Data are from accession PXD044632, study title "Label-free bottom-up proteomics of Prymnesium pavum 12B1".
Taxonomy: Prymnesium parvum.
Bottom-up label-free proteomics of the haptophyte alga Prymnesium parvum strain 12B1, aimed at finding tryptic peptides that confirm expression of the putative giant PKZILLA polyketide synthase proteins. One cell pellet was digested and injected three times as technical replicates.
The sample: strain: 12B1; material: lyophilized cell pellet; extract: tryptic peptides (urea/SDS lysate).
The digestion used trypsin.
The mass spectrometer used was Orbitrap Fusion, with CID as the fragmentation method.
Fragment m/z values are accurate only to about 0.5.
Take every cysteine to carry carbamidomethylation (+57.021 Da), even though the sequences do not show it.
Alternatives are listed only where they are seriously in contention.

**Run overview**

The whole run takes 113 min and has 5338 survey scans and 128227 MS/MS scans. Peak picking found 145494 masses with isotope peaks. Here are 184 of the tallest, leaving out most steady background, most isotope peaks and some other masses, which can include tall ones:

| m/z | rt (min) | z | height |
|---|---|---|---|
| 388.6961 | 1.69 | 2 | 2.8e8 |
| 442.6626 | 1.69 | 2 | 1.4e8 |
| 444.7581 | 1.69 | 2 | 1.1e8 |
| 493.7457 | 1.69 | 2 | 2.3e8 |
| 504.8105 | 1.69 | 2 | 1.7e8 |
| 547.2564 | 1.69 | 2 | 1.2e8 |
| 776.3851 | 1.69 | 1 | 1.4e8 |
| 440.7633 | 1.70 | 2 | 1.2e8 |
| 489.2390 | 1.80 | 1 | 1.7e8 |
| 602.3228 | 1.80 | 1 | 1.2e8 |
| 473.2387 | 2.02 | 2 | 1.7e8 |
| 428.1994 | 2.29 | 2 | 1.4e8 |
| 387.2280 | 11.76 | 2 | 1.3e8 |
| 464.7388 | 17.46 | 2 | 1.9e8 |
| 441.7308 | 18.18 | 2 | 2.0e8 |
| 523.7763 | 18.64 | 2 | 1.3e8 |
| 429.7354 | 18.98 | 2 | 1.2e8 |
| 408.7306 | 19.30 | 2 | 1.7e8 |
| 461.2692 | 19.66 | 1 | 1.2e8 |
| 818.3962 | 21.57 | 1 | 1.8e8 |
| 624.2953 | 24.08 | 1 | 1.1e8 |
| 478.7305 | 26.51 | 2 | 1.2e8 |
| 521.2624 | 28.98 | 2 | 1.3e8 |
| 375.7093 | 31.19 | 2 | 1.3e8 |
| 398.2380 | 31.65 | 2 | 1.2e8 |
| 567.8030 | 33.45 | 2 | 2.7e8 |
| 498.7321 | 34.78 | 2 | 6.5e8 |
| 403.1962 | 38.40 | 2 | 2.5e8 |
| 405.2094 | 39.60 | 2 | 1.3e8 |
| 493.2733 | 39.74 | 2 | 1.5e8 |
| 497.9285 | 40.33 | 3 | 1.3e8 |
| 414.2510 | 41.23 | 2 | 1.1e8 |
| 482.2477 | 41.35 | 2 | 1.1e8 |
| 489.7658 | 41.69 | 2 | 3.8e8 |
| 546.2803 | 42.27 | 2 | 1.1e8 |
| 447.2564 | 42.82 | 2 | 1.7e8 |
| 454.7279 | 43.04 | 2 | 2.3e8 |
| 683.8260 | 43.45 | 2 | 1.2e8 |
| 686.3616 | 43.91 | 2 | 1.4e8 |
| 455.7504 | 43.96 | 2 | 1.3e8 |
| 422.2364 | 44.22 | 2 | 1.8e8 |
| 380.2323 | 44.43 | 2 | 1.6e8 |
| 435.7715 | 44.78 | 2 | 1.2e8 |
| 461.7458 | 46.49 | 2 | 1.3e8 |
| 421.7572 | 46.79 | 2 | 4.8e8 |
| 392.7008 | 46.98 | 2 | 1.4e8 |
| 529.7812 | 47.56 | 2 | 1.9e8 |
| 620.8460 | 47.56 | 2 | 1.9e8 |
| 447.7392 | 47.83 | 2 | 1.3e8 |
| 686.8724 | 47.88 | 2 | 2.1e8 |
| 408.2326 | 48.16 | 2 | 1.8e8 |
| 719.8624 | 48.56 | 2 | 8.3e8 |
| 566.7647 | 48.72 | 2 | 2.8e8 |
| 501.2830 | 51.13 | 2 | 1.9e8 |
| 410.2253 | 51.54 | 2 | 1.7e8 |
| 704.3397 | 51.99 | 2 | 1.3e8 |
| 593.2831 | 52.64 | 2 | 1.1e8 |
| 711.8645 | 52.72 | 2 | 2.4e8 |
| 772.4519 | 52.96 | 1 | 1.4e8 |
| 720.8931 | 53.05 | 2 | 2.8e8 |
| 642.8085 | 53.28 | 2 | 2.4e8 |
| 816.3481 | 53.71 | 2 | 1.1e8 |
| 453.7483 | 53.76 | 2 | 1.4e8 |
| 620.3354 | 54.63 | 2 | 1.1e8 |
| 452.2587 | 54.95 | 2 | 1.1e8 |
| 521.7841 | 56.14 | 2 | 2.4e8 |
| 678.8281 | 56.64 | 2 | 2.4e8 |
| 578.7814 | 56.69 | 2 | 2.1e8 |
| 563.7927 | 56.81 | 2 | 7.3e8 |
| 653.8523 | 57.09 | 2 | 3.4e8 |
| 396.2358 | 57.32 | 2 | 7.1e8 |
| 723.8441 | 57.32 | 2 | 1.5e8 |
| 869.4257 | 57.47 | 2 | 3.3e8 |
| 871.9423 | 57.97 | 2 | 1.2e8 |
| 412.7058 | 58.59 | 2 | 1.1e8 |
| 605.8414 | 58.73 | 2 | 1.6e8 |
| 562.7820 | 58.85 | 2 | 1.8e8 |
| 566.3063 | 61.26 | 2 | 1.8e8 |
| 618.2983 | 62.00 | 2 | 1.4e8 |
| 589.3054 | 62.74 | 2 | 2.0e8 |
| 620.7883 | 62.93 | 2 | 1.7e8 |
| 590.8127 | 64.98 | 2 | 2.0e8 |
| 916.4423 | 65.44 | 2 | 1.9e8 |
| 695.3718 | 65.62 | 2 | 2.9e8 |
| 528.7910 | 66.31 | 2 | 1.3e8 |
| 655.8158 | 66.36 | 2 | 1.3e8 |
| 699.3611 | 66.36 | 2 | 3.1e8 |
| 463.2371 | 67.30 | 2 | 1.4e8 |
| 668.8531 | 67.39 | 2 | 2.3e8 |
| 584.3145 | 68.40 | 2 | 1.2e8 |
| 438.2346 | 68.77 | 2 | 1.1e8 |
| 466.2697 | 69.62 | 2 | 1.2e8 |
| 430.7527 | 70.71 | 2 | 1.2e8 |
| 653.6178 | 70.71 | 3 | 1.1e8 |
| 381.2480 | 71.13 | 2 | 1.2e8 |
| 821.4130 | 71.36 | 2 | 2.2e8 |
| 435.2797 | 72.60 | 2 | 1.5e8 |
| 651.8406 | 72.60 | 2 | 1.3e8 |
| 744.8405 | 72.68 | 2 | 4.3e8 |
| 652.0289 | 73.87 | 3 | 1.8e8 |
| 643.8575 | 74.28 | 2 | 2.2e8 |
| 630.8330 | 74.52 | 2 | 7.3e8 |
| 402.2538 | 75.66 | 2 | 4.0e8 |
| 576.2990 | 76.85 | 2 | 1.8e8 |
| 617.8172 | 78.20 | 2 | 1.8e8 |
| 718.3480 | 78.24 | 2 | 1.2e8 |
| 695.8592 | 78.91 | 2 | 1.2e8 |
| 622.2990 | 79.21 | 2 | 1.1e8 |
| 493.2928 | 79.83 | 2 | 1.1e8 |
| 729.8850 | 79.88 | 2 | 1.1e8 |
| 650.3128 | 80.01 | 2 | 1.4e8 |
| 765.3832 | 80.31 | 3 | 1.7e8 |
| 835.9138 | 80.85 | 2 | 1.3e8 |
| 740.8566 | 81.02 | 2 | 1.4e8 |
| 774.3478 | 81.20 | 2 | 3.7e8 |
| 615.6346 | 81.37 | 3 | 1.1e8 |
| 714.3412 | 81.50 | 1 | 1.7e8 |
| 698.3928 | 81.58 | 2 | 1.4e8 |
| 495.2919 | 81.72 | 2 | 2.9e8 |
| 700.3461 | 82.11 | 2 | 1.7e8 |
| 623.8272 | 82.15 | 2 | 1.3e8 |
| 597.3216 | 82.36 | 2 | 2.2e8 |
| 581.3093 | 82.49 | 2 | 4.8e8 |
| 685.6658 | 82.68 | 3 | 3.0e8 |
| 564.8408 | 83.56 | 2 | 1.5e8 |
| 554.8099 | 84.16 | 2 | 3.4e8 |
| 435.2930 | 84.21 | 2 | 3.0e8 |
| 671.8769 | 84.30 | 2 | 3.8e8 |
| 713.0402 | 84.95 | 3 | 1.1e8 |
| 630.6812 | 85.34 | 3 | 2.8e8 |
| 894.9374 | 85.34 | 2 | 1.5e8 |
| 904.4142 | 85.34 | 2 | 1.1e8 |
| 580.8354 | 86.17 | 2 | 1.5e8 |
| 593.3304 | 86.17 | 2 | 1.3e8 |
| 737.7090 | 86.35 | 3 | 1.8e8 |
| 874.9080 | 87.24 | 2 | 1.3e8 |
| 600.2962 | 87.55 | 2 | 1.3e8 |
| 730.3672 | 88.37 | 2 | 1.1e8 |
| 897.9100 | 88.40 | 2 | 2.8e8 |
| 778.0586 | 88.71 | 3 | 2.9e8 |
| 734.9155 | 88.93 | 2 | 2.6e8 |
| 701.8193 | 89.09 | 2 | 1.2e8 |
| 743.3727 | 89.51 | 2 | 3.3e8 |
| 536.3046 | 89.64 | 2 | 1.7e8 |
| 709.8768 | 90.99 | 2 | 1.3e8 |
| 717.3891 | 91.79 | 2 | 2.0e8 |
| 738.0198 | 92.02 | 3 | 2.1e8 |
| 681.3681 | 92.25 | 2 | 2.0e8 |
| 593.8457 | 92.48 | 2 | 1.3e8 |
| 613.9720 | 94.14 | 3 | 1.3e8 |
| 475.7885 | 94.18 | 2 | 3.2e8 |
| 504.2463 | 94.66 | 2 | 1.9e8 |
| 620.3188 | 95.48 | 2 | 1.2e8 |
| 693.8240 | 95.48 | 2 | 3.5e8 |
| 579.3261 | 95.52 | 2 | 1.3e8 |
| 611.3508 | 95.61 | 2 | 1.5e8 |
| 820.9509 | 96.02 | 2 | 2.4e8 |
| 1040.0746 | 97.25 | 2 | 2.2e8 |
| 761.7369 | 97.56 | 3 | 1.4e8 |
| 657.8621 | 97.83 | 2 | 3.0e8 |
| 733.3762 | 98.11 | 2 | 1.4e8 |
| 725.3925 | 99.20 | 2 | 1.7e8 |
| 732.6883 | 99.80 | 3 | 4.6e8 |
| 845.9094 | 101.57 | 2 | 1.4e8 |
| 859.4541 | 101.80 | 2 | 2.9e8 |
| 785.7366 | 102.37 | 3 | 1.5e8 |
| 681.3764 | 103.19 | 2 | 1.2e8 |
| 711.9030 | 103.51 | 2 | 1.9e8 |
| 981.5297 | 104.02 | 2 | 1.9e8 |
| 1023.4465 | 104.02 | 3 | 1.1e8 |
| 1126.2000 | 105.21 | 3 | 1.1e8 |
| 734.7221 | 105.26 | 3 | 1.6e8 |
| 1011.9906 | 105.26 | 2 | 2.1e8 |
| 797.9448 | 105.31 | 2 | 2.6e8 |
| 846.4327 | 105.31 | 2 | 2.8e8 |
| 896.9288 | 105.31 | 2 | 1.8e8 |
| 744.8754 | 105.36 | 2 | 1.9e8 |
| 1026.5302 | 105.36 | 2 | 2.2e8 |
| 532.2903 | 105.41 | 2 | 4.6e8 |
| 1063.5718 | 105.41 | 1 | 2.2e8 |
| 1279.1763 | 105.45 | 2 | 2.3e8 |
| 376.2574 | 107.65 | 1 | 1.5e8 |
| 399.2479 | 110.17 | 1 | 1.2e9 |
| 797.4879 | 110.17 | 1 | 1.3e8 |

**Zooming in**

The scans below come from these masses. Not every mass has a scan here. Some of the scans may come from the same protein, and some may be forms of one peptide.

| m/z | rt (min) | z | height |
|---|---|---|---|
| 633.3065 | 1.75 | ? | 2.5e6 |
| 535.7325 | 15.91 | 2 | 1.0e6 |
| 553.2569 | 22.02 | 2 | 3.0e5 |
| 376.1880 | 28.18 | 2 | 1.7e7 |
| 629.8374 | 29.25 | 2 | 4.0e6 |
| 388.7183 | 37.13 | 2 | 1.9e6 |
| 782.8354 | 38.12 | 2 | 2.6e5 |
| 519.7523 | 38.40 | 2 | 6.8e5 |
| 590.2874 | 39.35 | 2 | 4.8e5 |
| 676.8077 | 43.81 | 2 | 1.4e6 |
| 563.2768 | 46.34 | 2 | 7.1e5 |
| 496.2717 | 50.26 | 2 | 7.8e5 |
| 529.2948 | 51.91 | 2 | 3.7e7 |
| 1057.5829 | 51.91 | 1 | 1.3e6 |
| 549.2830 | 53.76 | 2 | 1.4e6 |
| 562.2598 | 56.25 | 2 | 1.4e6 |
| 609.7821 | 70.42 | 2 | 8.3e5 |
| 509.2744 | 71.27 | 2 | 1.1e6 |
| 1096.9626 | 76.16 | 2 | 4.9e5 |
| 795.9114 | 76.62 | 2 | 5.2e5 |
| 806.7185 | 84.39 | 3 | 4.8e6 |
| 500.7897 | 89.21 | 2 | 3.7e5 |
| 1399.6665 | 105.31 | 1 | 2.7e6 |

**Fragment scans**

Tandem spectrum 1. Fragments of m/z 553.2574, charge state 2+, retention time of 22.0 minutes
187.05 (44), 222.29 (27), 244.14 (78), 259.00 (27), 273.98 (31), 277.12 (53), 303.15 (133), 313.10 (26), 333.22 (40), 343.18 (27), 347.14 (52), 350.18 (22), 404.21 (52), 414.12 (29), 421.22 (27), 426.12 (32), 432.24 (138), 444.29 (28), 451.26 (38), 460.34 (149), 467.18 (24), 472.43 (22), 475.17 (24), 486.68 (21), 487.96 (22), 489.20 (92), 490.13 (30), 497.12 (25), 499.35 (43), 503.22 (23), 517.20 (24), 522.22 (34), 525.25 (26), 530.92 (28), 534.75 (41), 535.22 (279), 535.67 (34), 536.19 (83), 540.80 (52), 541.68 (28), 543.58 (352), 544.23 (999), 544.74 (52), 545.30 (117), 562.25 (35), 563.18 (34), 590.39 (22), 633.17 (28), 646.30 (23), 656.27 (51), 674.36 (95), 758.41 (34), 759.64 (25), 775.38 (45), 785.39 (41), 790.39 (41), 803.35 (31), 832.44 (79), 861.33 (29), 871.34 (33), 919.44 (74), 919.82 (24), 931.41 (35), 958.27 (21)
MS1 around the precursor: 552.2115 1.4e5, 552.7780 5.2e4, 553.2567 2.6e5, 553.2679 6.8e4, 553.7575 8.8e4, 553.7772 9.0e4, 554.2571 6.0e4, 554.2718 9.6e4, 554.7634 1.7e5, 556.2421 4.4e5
Fragment annotation: 187.05: b2; 303.15: y3; 313.10: b4-H2O; 404.21: a5; 432.24: y4; 460.34: y9^2+; 544.23: precursor-H2O^2+; 545.30: y5; 646.30: a7; 674.36: y6; 758.41: y7-NH3; 785.39: b8-H2O; 803.35: b8; 832.44: y8; 919.44: y9; 931.41: b10
Ranking:
  GESGTEIEGAR (confidence 0.99)

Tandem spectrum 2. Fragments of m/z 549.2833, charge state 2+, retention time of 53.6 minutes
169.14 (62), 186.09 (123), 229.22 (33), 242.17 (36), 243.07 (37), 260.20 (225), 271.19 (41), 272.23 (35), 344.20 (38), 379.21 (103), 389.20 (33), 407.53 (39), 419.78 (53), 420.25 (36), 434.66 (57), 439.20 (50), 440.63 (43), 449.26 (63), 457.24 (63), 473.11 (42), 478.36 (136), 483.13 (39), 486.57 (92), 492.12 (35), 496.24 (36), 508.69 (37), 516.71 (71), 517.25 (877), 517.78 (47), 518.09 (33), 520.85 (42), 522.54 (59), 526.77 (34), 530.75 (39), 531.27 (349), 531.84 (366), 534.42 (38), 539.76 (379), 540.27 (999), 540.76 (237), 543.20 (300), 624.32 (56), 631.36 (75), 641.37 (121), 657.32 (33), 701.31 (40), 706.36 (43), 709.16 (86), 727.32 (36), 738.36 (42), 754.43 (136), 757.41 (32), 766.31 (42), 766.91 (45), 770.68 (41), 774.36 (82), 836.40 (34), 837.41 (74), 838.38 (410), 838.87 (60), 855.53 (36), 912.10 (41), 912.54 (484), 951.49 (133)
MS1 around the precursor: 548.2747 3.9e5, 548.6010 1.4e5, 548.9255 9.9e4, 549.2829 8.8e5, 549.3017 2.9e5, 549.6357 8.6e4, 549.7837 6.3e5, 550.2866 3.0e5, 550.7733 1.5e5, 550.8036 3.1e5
Fragment annotation: 169.14: b2-NH3; 186.09: b2; 243.07: b3; 260.20: y2-H2O; 344.20: b4; 379.21: y3; 439.20: b5-H2O; 457.24: b5; 478.36: y4; 540.27: precursor-H2O^2+; 624.32: y5-NH3; 641.37: y5; 701.31: b7-H2O; 754.43: y6; 837.41: y7-H2O; 855.53: y7; 912.54: y8; 951.49: b9
Ranking:
  GQGTLYVTMK (confidence 0.99)

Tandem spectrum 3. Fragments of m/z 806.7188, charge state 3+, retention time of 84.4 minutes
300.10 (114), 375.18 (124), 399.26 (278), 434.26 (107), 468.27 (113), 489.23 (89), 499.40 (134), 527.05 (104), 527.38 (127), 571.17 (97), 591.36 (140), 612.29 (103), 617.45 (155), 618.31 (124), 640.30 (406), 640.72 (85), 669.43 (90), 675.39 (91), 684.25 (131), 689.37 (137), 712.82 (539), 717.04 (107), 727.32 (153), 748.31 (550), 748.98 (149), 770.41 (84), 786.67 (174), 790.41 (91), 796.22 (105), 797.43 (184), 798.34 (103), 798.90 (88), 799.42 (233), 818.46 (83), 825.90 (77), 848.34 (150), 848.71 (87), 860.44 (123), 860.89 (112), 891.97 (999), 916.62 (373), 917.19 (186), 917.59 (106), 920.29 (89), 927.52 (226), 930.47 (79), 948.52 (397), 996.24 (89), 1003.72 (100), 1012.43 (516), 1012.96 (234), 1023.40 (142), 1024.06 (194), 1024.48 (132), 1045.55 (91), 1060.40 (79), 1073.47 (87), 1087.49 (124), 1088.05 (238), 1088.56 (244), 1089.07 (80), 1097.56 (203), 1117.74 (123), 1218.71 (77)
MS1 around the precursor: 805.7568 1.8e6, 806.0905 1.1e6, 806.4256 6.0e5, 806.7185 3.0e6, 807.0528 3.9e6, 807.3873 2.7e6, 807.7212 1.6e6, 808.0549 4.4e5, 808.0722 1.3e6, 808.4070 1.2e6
Fragment annotation: no assignments
Ranking: no reliable match

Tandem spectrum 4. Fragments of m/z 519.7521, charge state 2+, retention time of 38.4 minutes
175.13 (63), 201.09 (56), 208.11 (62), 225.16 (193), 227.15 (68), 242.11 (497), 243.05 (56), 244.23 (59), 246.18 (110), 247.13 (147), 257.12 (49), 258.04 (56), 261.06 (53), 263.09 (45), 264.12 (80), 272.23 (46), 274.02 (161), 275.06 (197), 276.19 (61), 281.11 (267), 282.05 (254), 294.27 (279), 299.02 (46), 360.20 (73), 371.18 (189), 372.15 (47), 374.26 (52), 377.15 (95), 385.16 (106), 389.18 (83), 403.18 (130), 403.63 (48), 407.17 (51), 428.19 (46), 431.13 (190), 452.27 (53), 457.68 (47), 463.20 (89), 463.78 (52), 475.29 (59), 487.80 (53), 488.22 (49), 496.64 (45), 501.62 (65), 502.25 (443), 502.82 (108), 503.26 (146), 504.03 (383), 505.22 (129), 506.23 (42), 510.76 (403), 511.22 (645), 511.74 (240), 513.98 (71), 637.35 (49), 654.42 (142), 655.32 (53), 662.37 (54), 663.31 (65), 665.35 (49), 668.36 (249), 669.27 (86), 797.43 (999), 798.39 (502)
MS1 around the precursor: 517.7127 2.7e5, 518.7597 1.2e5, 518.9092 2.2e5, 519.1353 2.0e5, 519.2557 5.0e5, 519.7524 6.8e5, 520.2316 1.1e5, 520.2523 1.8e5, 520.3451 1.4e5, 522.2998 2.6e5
Fragment annotation: 175.13: y1; 225.16: b2-NH3; 242.11: b2; 246.18: y2; 360.20: y3-NH3; 371.18: b3; 372.15: b3 M+1; 377.15: y3; 463.20: y7^2+; 488.22: y4-NH3; 505.22: y4; 511.22: precursor-H2O^2+; 662.37: b5; 668.36: y5; 669.27: y5 M+1; 797.43: y6; 798.39: y6 M+1
Ranking:
  LQEYQMAR (confidence 0.99)

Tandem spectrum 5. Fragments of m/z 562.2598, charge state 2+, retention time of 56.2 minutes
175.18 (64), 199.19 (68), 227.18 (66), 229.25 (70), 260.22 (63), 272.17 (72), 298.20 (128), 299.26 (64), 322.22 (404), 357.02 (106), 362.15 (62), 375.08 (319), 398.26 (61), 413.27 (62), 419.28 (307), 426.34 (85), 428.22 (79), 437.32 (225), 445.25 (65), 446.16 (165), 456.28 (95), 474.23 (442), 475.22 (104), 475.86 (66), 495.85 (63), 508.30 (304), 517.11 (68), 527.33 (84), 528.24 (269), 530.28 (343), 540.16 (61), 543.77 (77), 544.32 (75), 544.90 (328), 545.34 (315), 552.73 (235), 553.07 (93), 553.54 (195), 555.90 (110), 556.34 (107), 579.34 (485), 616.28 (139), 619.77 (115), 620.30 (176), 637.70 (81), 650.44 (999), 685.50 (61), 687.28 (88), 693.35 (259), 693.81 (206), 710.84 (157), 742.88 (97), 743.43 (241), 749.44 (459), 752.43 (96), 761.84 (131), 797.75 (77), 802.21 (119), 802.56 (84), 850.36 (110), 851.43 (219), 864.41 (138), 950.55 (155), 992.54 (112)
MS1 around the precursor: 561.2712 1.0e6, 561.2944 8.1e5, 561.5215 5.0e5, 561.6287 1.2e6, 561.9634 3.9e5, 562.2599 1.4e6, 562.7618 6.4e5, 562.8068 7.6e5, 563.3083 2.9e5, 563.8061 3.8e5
Fragment annotation: 175.18: y1; 322.22: y2; 375.08: b4; 419.28: y3-H2O; 437.32: y3; 456.28: b5-H2O; 474.23: b5; 475.22: b5 M+1; 508.30: y4; 527.33: b6-H2O; 545.34: b6; 579.34: y5; 616.28: b7; 650.44: y6; 687.28: b8; 749.44: y7; 992.54: y10
Ranking:
  MGGEVAAADFR (confidence 0.99)

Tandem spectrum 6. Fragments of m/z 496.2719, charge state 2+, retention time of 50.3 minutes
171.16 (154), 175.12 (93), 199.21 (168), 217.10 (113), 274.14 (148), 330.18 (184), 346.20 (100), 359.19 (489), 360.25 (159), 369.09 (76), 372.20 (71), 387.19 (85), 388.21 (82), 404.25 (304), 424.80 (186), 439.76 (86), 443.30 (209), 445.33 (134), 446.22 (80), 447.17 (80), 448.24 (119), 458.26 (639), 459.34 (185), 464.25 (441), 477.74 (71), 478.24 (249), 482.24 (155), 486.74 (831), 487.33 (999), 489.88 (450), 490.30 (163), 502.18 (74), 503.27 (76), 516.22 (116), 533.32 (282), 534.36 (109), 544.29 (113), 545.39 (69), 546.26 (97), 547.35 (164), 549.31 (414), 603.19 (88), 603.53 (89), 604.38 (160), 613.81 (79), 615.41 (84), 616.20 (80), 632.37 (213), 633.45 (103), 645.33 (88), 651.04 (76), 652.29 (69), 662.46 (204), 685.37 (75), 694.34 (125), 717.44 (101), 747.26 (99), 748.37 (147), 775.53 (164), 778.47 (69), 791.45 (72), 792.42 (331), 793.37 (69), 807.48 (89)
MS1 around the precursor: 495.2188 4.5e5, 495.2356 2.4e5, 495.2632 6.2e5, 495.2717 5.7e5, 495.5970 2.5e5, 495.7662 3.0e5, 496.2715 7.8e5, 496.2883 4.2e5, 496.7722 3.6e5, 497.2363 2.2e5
Fragment annotation: 175.12: y1; 199.21: b2-H2O; 217.10: b2; 330.18: b3; 443.30: b4; 448.24: y4; 487.33: precursor-H2O^2+; 544.29: b5; 549.31: y5; 645.33: b6; 662.46: y6; 775.53: y7
Ranking:
  TDLLTTATR (confidence 0.99)

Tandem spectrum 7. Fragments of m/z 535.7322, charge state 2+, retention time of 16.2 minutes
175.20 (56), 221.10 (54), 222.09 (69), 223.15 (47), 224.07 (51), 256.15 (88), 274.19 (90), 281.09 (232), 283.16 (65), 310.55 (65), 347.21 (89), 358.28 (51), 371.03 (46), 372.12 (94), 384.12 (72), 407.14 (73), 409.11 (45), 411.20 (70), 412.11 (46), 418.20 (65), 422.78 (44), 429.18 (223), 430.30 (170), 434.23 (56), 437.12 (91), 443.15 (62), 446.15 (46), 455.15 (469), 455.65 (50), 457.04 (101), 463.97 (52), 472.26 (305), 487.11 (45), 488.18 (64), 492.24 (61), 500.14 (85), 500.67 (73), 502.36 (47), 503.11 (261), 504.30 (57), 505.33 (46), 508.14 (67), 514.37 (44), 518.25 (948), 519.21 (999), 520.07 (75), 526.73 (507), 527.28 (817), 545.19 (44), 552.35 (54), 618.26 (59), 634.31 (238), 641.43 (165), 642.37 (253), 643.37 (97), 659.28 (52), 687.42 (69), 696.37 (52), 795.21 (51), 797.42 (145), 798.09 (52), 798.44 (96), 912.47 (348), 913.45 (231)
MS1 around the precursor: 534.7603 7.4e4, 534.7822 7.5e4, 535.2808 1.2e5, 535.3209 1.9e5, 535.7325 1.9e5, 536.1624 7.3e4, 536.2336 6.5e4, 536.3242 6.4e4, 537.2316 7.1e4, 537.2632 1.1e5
Fragment annotation: 256.15: b3-H2O; 274.19: b3; 347.21: y3; 409.11: a4; 418.20: y4; 437.12: b4; 457.04: y8^2+; 500.14: y9^2+; 502.36: y5-NH3; 519.21: y5; 520.07: y5 M+1; 526.73: precursor-H2O^2+; 552.35: b5; 634.31: y6; 795.21: b8; 797.42: y7; 912.47: y8; 913.45: y8 M+1
Ranking:
  ASDYDTAAEK (confidence 0.99)

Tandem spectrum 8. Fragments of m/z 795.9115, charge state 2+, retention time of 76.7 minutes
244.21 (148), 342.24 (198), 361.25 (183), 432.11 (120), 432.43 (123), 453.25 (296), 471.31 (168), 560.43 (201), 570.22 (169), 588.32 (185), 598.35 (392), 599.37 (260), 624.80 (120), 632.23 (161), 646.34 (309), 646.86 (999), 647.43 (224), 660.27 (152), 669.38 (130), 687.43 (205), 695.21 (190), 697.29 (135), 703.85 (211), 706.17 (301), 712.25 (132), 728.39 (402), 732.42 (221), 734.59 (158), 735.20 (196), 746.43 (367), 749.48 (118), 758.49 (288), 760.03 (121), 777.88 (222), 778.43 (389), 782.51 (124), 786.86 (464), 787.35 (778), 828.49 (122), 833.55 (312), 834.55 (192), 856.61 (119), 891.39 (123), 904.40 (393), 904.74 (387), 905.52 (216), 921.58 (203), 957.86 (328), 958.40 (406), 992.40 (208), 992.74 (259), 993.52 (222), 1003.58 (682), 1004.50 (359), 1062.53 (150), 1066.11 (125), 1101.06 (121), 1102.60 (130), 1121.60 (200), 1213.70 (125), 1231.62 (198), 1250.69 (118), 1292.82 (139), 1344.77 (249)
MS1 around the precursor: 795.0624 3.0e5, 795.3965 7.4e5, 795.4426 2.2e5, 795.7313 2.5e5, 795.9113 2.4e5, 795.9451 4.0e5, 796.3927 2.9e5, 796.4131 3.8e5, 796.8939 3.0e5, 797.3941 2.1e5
Fragment annotation: 244.21: y2-H2O; 432.43: y4; 471.31: b5-H2O; 560.43: a6; 570.22: b6-H2O; 588.32: b6; 632.23: y6; 669.38: b7-H2O; 687.43: b7; 746.43: y8; 758.49: b8; 787.35: precursor-H2O^2+; 833.55: y9; 834.55: y9 M+1; 904.40: y10; 1003.58: y11; 1004.50: y11 M+1; 1102.60: y12
Ranking:
  LGSCAVVASGGSLLGSR (confidence 0.90)

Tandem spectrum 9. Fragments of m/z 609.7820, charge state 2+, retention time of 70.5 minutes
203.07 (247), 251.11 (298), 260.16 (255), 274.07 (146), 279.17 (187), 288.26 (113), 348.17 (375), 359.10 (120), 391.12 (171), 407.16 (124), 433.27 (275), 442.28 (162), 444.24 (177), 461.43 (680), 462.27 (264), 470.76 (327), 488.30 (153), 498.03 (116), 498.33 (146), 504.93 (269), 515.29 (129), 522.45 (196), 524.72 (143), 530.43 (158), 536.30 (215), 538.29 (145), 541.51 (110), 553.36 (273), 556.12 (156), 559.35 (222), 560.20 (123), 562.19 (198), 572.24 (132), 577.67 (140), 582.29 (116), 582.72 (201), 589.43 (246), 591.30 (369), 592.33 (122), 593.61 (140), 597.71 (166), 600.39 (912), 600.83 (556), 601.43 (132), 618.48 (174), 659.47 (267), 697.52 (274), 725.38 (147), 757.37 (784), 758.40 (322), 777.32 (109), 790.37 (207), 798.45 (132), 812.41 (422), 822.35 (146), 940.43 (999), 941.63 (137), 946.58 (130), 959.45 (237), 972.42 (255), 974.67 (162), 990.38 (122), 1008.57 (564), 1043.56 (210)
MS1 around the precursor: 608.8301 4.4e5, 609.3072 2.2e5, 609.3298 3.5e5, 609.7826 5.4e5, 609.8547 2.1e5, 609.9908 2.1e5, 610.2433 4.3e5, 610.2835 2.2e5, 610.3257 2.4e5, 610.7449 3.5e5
Fragment annotation: 251.11: a2; 260.16: y2-H2O; 279.17: b2; 391.12: y3; 407.16: b3; 470.76: y8^2+; 488.30: y4-NH3; 536.30: y9^2+; 562.19: y5; 600.39: precursor-H2O^2+; 725.38: y6; 812.41: y7; 940.43: y8
Ranking:
  FMQSYGNIMK (confidence 0.99)

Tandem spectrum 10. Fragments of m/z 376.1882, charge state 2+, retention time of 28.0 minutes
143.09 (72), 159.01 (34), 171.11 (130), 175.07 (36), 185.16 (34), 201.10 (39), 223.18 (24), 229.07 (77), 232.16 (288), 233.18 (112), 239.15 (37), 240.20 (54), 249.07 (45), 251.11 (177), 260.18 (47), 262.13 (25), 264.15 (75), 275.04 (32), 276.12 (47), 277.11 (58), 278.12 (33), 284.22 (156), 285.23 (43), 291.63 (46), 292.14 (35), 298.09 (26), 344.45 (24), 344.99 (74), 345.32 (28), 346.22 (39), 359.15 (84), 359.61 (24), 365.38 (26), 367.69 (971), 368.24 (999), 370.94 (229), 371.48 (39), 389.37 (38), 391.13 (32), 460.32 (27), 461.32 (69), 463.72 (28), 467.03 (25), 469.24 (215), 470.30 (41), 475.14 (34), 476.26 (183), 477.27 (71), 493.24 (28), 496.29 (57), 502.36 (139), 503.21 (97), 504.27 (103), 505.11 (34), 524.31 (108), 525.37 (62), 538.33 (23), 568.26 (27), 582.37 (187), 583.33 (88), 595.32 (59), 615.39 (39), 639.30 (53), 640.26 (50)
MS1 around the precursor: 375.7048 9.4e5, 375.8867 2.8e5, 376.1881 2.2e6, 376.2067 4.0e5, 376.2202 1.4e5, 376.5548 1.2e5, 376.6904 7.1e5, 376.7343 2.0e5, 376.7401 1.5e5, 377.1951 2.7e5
Fragment annotation: no assignments
Ranking: unassigned

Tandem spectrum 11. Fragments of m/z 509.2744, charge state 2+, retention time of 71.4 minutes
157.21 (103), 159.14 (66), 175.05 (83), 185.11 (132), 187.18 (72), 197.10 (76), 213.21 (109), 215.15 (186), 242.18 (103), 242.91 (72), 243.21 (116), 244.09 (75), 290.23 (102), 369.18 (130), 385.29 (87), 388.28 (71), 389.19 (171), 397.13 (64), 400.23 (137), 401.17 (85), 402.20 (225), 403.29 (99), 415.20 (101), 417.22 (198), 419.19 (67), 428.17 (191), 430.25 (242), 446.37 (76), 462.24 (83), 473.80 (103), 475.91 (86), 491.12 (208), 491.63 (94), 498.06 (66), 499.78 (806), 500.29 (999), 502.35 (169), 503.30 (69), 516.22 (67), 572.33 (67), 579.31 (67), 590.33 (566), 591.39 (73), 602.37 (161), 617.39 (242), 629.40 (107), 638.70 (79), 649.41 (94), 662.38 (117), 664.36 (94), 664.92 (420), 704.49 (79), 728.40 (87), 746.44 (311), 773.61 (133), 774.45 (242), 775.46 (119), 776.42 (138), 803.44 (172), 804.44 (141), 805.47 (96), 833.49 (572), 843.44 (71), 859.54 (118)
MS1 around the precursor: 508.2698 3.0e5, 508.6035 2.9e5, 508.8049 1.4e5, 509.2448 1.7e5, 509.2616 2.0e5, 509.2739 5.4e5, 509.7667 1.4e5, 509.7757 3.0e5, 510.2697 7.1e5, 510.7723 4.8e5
Fragment annotation: 157.21: a2; 159.14: imm W; 175.05: y1; 185.11: b2; 242.18: b3; 389.19: y3; 400.23: a4; 417.22: y8^2+; 428.17: b4; 446.37: y4; 473.80: y9^2+; 500.29: precursor-H2O^2+; 516.22: y5-NH3; 590.33: y6; 591.39: y6 M+1; 629.40: b7; 776.42: y7; 833.49: y8; 843.44: b9
Ranking:
  ALGWGSGLTR (confidence 0.99)

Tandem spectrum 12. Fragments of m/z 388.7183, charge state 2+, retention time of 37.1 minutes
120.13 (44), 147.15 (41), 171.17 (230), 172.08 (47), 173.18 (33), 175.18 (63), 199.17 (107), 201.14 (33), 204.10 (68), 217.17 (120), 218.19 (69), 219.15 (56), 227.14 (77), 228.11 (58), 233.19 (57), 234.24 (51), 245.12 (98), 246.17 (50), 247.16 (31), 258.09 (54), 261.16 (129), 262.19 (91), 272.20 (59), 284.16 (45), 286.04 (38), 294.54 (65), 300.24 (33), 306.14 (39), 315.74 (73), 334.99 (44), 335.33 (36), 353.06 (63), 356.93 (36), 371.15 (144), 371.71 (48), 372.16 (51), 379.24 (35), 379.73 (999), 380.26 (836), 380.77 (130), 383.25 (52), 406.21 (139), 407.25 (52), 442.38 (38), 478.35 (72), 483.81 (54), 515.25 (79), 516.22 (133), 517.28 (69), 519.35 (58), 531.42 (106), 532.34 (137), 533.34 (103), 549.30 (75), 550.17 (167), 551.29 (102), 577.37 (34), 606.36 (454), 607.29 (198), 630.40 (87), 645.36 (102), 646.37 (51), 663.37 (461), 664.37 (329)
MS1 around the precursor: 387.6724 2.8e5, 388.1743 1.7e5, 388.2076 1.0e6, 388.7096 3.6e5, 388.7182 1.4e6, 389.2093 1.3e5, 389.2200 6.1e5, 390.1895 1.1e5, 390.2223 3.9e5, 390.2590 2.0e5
Fragment annotation: 147.15: y1; 171.17: b2; 204.10: y2; 258.09: b3; 335.33: y3; 371.15: b4; 379.73: precursor-H2O^2+; 406.21: y4; 407.25: y4 M+1; 442.38: b5; 519.35: y5; 606.36: y6; 607.29: y6 M+1; 630.40: b7; 645.36: y7-H2O; 663.37: y7
Ranking:
  IGSLAMGK (confidence 0.98)

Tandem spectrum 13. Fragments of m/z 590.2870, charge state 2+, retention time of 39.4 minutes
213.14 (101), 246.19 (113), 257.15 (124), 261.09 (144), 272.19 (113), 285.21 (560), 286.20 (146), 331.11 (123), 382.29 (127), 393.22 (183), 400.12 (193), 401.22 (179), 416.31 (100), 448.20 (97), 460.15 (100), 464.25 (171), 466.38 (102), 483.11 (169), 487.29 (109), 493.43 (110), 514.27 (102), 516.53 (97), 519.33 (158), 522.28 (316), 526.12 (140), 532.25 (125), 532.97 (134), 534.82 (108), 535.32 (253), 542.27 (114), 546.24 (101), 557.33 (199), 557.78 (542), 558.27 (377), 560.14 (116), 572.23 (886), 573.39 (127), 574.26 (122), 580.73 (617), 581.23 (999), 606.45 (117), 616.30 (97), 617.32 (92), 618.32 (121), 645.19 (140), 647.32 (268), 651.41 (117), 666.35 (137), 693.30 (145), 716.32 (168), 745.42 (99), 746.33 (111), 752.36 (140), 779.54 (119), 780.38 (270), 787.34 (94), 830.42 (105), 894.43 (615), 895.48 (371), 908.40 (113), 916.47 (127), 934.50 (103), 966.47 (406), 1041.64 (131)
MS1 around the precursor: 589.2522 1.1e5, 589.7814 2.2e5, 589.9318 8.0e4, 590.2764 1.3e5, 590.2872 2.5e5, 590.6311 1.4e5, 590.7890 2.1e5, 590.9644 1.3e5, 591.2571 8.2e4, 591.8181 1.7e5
Fragment annotation: 246.19: y2; 257.15: a4; 285.21: b4; 393.22: y3; 400.12: b5; 448.20: y9^2+; 464.25: y4; 487.29: b6; 519.33: y11^2+; 535.32: y5; 581.23: precursor-H2O^2+; 606.45: y6; 645.19: b8; 693.30: y7; 716.32: b9; 780.38: y8; 787.34: b10; 916.47: b11-H2O; 934.50: b11; 966.47: y10
Ranking:
  AAAADSSAAAFAR (confidence 0.99)

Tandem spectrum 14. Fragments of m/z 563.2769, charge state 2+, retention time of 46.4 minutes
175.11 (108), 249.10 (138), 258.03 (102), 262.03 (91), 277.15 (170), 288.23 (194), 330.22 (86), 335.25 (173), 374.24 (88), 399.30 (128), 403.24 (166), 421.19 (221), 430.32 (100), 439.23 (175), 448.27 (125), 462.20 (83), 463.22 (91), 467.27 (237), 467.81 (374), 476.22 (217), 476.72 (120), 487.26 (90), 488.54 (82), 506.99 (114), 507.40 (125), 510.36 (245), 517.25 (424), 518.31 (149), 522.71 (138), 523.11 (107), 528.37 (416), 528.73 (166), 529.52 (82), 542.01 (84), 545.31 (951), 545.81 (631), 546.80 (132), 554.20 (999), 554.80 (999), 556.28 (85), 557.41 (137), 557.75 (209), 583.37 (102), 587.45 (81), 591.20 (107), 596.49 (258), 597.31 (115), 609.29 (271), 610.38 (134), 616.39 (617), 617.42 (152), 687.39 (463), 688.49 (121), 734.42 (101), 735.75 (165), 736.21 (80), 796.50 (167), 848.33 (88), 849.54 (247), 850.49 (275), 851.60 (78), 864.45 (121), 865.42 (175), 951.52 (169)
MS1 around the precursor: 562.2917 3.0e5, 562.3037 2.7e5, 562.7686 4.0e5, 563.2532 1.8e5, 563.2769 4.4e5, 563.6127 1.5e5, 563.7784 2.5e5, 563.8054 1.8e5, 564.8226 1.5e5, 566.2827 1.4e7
Fragment annotation: 175.11: b2 or y1; 288.23: y2; 403.24: y3; 421.19: b4-H2O; 439.23: b4; 517.25: y4; 518.31: y4 M+1; 554.20: precursor-H2O^2+; 609.29: b6; 610.38: b6 M+1; 616.39: y5; 617.42: y5 M+1; 687.39: y6; 688.49: y6 M+1; 850.49: y7; 851.60: y7 M+1; 951.52: y8 or b9
Ranking:
  SSTYAVNDLR (confidence 0.99)

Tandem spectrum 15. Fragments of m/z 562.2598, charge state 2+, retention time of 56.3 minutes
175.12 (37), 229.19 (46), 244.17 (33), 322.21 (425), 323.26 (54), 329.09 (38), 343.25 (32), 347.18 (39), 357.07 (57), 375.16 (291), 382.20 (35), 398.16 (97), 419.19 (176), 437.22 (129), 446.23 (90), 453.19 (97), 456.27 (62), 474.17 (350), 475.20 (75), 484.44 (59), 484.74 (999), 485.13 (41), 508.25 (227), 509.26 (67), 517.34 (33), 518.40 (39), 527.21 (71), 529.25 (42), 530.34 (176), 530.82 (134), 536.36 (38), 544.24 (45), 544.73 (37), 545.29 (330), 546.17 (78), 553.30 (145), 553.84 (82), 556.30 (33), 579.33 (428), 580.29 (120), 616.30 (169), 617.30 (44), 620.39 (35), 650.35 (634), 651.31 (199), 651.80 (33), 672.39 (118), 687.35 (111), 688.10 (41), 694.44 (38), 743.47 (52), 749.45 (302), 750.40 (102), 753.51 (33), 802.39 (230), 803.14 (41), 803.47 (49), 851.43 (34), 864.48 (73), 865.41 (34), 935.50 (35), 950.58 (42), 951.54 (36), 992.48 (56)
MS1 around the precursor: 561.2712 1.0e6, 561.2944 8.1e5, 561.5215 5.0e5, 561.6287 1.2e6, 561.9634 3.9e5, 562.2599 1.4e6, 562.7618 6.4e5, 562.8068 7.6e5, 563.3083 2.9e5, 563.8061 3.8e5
Same precursor as scan 5 and at about the same time. Shared peaks include that scan's y1, y2, y3, y4, y5, y6, y7 and y10.
Fragment annotation: 175.12: y1; 322.21: y2; 347.18: a4; 357.07: b4-H2O; 375.16: b4; 419.19: y3-H2O; 437.22: y3; 446.23: a5; 456.27: b5-H2O; 474.17: b5; 475.20: b5 M+1; 508.25: y4; 509.26: y4 M+1; 527.21: b6-H2O; 545.29: b6; 546.17: b6 M+1; 553.30: precursor-H2O^2+; 579.33: y5; 580.29: y5 M+1; 616.30: b7; 617.30: b7 M+1; 650.35: y6; 651.31: y6 M+1; 687.35: b8; 749.45: y7; 750.40: y7 M+1; 802.39: b9; 935.50: y9; 992.48: y10
Ranking:
  MGGEVAAADFR (confidence 0.99)

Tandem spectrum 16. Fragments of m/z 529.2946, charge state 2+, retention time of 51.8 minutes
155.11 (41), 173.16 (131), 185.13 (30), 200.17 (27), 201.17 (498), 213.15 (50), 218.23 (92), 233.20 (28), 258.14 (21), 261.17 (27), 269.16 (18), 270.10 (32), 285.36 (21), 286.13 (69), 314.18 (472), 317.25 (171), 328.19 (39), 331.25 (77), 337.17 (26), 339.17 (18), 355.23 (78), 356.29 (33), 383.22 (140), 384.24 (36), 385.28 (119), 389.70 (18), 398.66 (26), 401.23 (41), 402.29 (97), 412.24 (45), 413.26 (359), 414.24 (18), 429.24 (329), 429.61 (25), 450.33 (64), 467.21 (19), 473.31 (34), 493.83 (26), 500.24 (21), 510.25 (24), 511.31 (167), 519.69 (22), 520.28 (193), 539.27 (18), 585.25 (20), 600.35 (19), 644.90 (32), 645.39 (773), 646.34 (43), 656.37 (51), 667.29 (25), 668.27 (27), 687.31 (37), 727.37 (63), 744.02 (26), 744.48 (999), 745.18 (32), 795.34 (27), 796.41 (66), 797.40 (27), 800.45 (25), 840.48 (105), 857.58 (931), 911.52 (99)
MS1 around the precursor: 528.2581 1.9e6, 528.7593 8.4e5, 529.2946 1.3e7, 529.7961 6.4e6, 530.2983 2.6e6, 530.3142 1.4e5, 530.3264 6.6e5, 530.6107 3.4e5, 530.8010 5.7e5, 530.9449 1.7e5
Fragment annotation: 173.16: a2; 200.17: y2-H2O; 201.17: b2; 218.23: y2; 314.18: b3; 383.22: b4-H2O; 385.28: y4-NH3; 401.23: b4; 402.29: y4; 429.24: y9^2+; 473.31: y5; 520.28: precursor-H2O^2+; 656.37: b7; 727.37: y8-NH3; 744.48: y8; 840.48: b9; 857.58: y9; 911.52: b10
Ranking:
  LSLSSPAPSAK (confidence 0.99)

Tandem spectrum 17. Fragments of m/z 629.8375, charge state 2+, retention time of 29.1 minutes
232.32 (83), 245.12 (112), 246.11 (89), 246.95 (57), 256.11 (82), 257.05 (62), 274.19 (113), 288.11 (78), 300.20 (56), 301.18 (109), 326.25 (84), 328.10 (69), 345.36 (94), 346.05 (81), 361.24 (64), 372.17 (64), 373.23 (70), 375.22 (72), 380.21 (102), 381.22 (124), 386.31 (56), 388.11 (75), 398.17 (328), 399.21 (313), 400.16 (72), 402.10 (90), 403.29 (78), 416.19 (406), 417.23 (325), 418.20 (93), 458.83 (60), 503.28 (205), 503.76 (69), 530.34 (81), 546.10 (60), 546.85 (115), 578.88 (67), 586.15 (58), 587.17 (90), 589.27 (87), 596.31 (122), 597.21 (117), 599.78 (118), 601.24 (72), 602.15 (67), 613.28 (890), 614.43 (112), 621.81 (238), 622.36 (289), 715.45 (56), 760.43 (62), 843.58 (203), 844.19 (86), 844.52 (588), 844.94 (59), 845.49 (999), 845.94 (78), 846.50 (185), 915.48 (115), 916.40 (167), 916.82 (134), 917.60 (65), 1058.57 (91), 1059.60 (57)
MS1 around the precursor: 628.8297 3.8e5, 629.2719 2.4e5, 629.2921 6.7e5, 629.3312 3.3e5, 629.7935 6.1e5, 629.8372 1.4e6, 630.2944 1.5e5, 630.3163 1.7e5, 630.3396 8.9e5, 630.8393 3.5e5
Fragment annotation: 345.36: y3; 386.31: a5; 398.17: y4-H2O; 416.19: y4; 458.83: y10^2+; 843.58: b10; 845.49: y9; 916.40: y10
Ranking:
  ATVAAATAGEAVAR (confidence 0.75)
  none of these (confidence 0.25)

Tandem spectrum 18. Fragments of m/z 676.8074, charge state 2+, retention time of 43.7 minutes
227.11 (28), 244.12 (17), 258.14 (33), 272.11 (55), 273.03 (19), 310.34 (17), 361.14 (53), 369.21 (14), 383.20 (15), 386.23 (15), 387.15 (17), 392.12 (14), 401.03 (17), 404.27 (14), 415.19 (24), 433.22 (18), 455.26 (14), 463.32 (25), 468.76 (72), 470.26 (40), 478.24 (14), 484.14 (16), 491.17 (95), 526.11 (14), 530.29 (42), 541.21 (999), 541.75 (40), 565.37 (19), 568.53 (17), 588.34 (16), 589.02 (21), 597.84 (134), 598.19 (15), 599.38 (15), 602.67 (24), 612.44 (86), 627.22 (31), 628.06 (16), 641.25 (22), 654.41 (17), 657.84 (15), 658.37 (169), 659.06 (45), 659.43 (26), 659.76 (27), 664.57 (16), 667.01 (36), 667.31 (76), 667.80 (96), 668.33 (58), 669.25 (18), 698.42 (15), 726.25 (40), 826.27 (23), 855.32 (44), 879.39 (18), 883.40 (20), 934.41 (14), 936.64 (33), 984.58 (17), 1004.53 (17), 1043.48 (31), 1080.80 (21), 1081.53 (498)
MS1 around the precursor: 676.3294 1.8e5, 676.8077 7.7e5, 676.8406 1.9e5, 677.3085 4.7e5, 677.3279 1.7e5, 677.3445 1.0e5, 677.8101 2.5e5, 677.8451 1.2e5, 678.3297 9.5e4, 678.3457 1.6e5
Fragment annotation: 272.11: b3; 541.21: y4; 597.84: y10^2+; 627.22: b6; 628.06: b6 M+1; 667.80: precursor-H2O^2+; 726.25: y6; 855.32: y7; 1043.48: b10; 1081.53: y9
Ranking:
  SALPEEGQACYK (confidence 0.99)

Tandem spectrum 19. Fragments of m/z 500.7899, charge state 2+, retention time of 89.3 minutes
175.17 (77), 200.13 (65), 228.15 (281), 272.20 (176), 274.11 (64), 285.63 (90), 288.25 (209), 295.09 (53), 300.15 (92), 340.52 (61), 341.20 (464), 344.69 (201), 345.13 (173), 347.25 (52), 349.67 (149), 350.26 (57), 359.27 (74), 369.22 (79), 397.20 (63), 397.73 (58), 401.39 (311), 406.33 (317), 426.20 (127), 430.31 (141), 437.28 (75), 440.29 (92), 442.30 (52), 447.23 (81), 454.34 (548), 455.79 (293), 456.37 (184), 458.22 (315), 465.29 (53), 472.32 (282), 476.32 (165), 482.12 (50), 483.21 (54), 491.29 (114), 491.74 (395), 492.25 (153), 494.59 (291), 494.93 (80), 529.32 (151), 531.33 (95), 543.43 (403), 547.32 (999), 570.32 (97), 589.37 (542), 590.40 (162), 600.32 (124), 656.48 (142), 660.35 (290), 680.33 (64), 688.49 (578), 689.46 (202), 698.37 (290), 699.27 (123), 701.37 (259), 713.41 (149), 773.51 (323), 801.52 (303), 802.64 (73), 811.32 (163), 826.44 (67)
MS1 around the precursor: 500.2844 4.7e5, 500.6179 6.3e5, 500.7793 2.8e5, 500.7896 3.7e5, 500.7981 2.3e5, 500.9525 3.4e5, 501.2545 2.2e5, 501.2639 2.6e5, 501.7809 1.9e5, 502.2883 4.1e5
Fragment annotation: 175.17: y1; 272.20: y5^2+; 274.11: b3; 288.25: y2; 345.13: b4; 401.39: y3; 440.29: b5-H2O; 454.34: y4-H2O; 458.22: b5; 465.29: y9^2+; 472.32: y4; 491.74: precursor-H2O^2+; 529.32: b6; 543.43: y5; 600.32: b7; 656.48: y6; 713.41: b8; 826.44: b9
Ranking:
  ASDALAALLR (confidence 0.99)

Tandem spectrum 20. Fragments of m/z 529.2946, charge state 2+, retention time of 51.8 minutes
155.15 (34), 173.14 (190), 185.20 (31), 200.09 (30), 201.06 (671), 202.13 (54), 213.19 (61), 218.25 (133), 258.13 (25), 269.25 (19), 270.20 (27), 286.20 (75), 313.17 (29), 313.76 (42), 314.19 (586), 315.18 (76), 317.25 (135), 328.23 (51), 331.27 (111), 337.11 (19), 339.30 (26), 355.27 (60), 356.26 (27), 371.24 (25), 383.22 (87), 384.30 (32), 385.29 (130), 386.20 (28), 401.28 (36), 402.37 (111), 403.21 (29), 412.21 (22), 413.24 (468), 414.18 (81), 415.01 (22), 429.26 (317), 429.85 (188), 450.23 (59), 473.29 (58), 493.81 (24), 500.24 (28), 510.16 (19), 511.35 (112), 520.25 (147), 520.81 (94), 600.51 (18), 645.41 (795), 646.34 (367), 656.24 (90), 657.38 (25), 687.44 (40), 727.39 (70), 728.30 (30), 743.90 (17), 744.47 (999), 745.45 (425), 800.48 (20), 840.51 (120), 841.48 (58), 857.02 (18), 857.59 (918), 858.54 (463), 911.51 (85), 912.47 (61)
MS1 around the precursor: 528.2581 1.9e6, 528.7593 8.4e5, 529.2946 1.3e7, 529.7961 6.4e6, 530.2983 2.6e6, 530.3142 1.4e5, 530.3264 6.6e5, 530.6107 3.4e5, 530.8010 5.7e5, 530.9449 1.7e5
Same precursor as scan 16 and at about the same time. Recurring here: that scan's b9, b10, y2, y4, y5, y8, y9 and y9^2+.
Fragment annotation: 173.14: a2; 201.06: b2; 218.25: y2; 286.20: a3; 314.19: b3; 383.22: b4-H2O; 385.29: y4-NH3; 386.20: y4-NH3 M+1; 401.28: b4; 402.37: y4; 403.21: y4 M+1; 429.26: y9^2+; 473.29: y5; 520.25: precursor-H2O^2+; 656.24: b7; 727.39: y8-NH3; 728.30: y8-NH3 M+1; 744.47: y8; 745.45: y8 M+1; 840.51: b9; 841.48: b9 M+1; 857.59: y9; 858.54: y9 M+1; 911.51: b10; 912.47: b10 M+1
Ranking:
  LSLSSPAPSAK (confidence 0.99)

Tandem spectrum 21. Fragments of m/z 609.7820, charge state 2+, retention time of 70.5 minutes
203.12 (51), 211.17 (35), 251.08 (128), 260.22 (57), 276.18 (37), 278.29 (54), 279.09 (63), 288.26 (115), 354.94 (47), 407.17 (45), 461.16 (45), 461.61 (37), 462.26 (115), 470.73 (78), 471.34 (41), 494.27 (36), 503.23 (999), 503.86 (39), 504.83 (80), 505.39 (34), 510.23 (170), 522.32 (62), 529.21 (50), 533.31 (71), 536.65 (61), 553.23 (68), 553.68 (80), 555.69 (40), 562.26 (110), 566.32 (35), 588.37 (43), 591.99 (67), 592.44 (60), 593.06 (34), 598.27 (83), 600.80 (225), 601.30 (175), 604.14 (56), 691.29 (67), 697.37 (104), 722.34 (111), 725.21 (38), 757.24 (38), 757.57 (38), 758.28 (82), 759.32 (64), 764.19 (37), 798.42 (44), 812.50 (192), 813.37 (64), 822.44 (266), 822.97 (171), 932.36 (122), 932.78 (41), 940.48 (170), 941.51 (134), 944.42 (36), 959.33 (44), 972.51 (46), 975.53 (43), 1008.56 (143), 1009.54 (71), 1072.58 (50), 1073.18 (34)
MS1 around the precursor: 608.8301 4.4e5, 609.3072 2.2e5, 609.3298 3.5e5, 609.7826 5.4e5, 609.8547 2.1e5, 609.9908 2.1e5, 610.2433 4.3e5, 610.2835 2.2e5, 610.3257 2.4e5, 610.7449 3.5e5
Same precursor as scan 9 and at about the same time. Shared peaks include that scan's b2, b3, y5, y7 and y8.
Fragment annotation: 251.08: a2; 260.22: y2-H2O; 278.29: y2; 279.09: b2; 407.17: b3; 494.27: b4; 505.39: y4; 562.26: y5; 600.80: precursor-H2O^2+; 697.37: b6-NH3; 812.50: y7; 813.37: y7 M+1; 940.48: y8; 1072.58: b9
Ranking:
  FMQSYGNIMK (confidence 0.99)

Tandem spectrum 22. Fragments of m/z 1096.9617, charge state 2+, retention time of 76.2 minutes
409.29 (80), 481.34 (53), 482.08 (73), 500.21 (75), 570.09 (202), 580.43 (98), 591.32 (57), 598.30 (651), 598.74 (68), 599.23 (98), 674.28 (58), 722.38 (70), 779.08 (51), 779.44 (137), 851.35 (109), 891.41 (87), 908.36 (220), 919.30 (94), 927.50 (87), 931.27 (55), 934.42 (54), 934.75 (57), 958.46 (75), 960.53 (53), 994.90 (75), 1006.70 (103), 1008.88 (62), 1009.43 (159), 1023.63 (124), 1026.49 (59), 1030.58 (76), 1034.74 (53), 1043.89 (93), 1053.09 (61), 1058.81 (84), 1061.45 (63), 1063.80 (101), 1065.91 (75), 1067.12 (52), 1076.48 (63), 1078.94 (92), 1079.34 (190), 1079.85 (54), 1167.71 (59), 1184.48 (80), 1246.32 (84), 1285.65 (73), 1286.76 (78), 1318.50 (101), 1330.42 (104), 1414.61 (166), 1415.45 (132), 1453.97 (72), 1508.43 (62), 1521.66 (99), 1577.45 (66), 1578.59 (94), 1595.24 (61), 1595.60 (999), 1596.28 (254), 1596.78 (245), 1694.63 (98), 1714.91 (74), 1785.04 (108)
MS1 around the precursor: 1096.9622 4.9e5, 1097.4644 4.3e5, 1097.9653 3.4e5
Fragment annotation: 409.29: y4; 481.34: b4-H2O; 580.43: b5-H2O; 591.32: y6-NH3; 598.30: b5; 722.38: y7; 779.44: y8; 891.41: y9-NH3; 908.36: y9; 1009.43: y10; 1026.49: b9; 1184.48: b11; 1285.65: b12; 1414.61: b13; 1415.45: b13 M+1; 1578.59: y16-NH3; 1595.60: y16; 1694.63: y17
Ranking:
  YYTAVPSEDGTTEGNQAMTSA (confidence 0.90)

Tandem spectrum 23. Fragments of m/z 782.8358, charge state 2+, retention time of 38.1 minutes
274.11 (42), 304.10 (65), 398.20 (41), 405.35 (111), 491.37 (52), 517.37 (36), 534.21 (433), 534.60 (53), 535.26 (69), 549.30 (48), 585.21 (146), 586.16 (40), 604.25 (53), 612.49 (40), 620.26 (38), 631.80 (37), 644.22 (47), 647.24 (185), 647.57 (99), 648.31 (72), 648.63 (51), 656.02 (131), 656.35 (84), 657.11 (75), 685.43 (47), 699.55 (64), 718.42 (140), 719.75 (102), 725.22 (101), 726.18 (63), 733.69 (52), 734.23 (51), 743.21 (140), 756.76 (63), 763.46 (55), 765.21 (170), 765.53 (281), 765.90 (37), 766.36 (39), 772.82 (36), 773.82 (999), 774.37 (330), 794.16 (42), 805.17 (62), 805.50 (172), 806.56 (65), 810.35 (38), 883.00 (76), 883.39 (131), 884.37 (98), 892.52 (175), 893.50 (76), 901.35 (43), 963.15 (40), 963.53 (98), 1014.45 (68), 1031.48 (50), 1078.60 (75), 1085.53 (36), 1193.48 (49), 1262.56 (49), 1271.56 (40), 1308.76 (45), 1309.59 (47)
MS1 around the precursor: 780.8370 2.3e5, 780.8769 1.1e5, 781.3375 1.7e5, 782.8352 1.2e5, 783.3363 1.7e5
Fragment annotation: 304.10: y2; 405.35: y3; 517.37: y4-NH3; 534.21: y4; 585.21: b5-NH3; 586.16: b5-NH3 M+1; 647.24: y5; 656.35: b6-NH3; 718.42: y6; 773.82: precursor-H2O^2+; 805.50: y7; 806.56: y7 M+1; 892.52: y8; 893.50: y8 M+1; 901.35: b9-NH3; 963.53: y9; 1014.45: b10-NH3; 1031.48: b10; 1078.60: y10; 1308.76: y12
Ranking:
  QQDDDASSAIETER (confidence 0.99)

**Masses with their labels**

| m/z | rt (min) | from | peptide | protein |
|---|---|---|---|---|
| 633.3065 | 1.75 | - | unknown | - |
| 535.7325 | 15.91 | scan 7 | ASDYDTAAEK | KIF-binding protein (A0AB34K467) |
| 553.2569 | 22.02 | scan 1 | GESGTEIEGAR | Non-specific serine/threonine protein kinase (A0AB34JXT8) |
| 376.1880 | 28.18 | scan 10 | unknown | - |
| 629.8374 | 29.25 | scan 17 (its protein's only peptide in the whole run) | ATVAAATAGEAVAR (uncertain) | Uncharacterized protein (A0AB34J4M0), if the peptide is right (rests on one peptide) |
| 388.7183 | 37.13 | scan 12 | IGSLAMGK | KIF-binding protein (A0AB34K467) |
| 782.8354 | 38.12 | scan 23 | QQDDDASSAIETER | Uncharacterized protein (A0AB34JP31) |
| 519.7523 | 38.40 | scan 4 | LQEYQMAR | Uncharacterized protein (A0AB34JP31) |
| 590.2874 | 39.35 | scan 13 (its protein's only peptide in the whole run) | AAAADSSAAAFAR | C-type lectin domain-containing protein (A0AB34K274) (rests on one peptide) |
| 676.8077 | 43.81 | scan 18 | SALPEEGQACYK | KIF-binding protein (A0AB34K467) |
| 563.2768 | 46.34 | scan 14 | SSTYAVNDLR | Uncharacterized protein (A0AB34JP31) |
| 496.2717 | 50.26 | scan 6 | TDLLTTATR | Uncharacterized protein (A0AB34JP31) |
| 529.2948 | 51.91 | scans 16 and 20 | LSLSSPAPSAK | Myosin motor domain-containing protein (A0AB34JCR4) |
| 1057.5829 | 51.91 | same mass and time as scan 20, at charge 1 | LSLSSPAPSAK | Myosin motor domain-containing protein (A0AB34JCR4) |
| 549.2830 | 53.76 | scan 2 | GQGTLYVTMK | Signal recognition particle 14 kDa protein (A0AB34JHE1) |
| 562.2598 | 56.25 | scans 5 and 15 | MGGEVAAADFR | Signal recognition particle 14 kDa protein (A0AB34JHE1) |
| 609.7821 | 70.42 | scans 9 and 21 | FMQSYGNIMK | Signal recognition particle 14 kDa protein (A0AB34JHE1) |
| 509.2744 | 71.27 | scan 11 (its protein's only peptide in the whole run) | ALGWGSGLTR | Diacylglycerol kinase (A0AB34IQH7) (rests on one peptide) |
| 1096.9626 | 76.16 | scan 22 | YYTAVPSEDGTTEGNQAMTSA | KIF-binding protein (A0AB34K467) |
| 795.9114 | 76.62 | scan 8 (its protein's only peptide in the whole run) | LGSCAVVASGGSLLGSR | Apple domain-containing protein (A0AB34J2Y8) (rests on one peptide) |
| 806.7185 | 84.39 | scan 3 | unknown | - |
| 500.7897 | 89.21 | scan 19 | ASDALAALLR | Non-specific serine/threonine protein kinase (A0AB34JXT8) |
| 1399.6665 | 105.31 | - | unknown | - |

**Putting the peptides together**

- Scans 1 and 19: 2 peptides of Non-specific serine/threonine protein kinase (AB1Y20_020317, A0AB34JXT8). These scans cover residues 962-972 and 2293-2302 of its 3121 residues.
- Scans 2, 5, 9, 15 and 21: 3 peptides of Signal recognition particle 14 kDa protein (AB1Y20_023549, A0AB34JHE1). These scans cover residues 22-31, 40-50 and 74-83 of its 103 residues.
- Scans 4, 6, 14 and 23: 4 peptides of Uncharacterized protein (AB1Y20_017460, A0AB34JP31). These scans cover residues 161-170, 287-295, 613-620 and 1177-1190 of its 1205 residues.
- Scans 7, 12, 18 and 22: 4 peptides of KIF-binding protein (AB1Y20_009454, A0AB34K467). These scans cover residues 44-65, 144-151 and 194-214 of its 214 residues.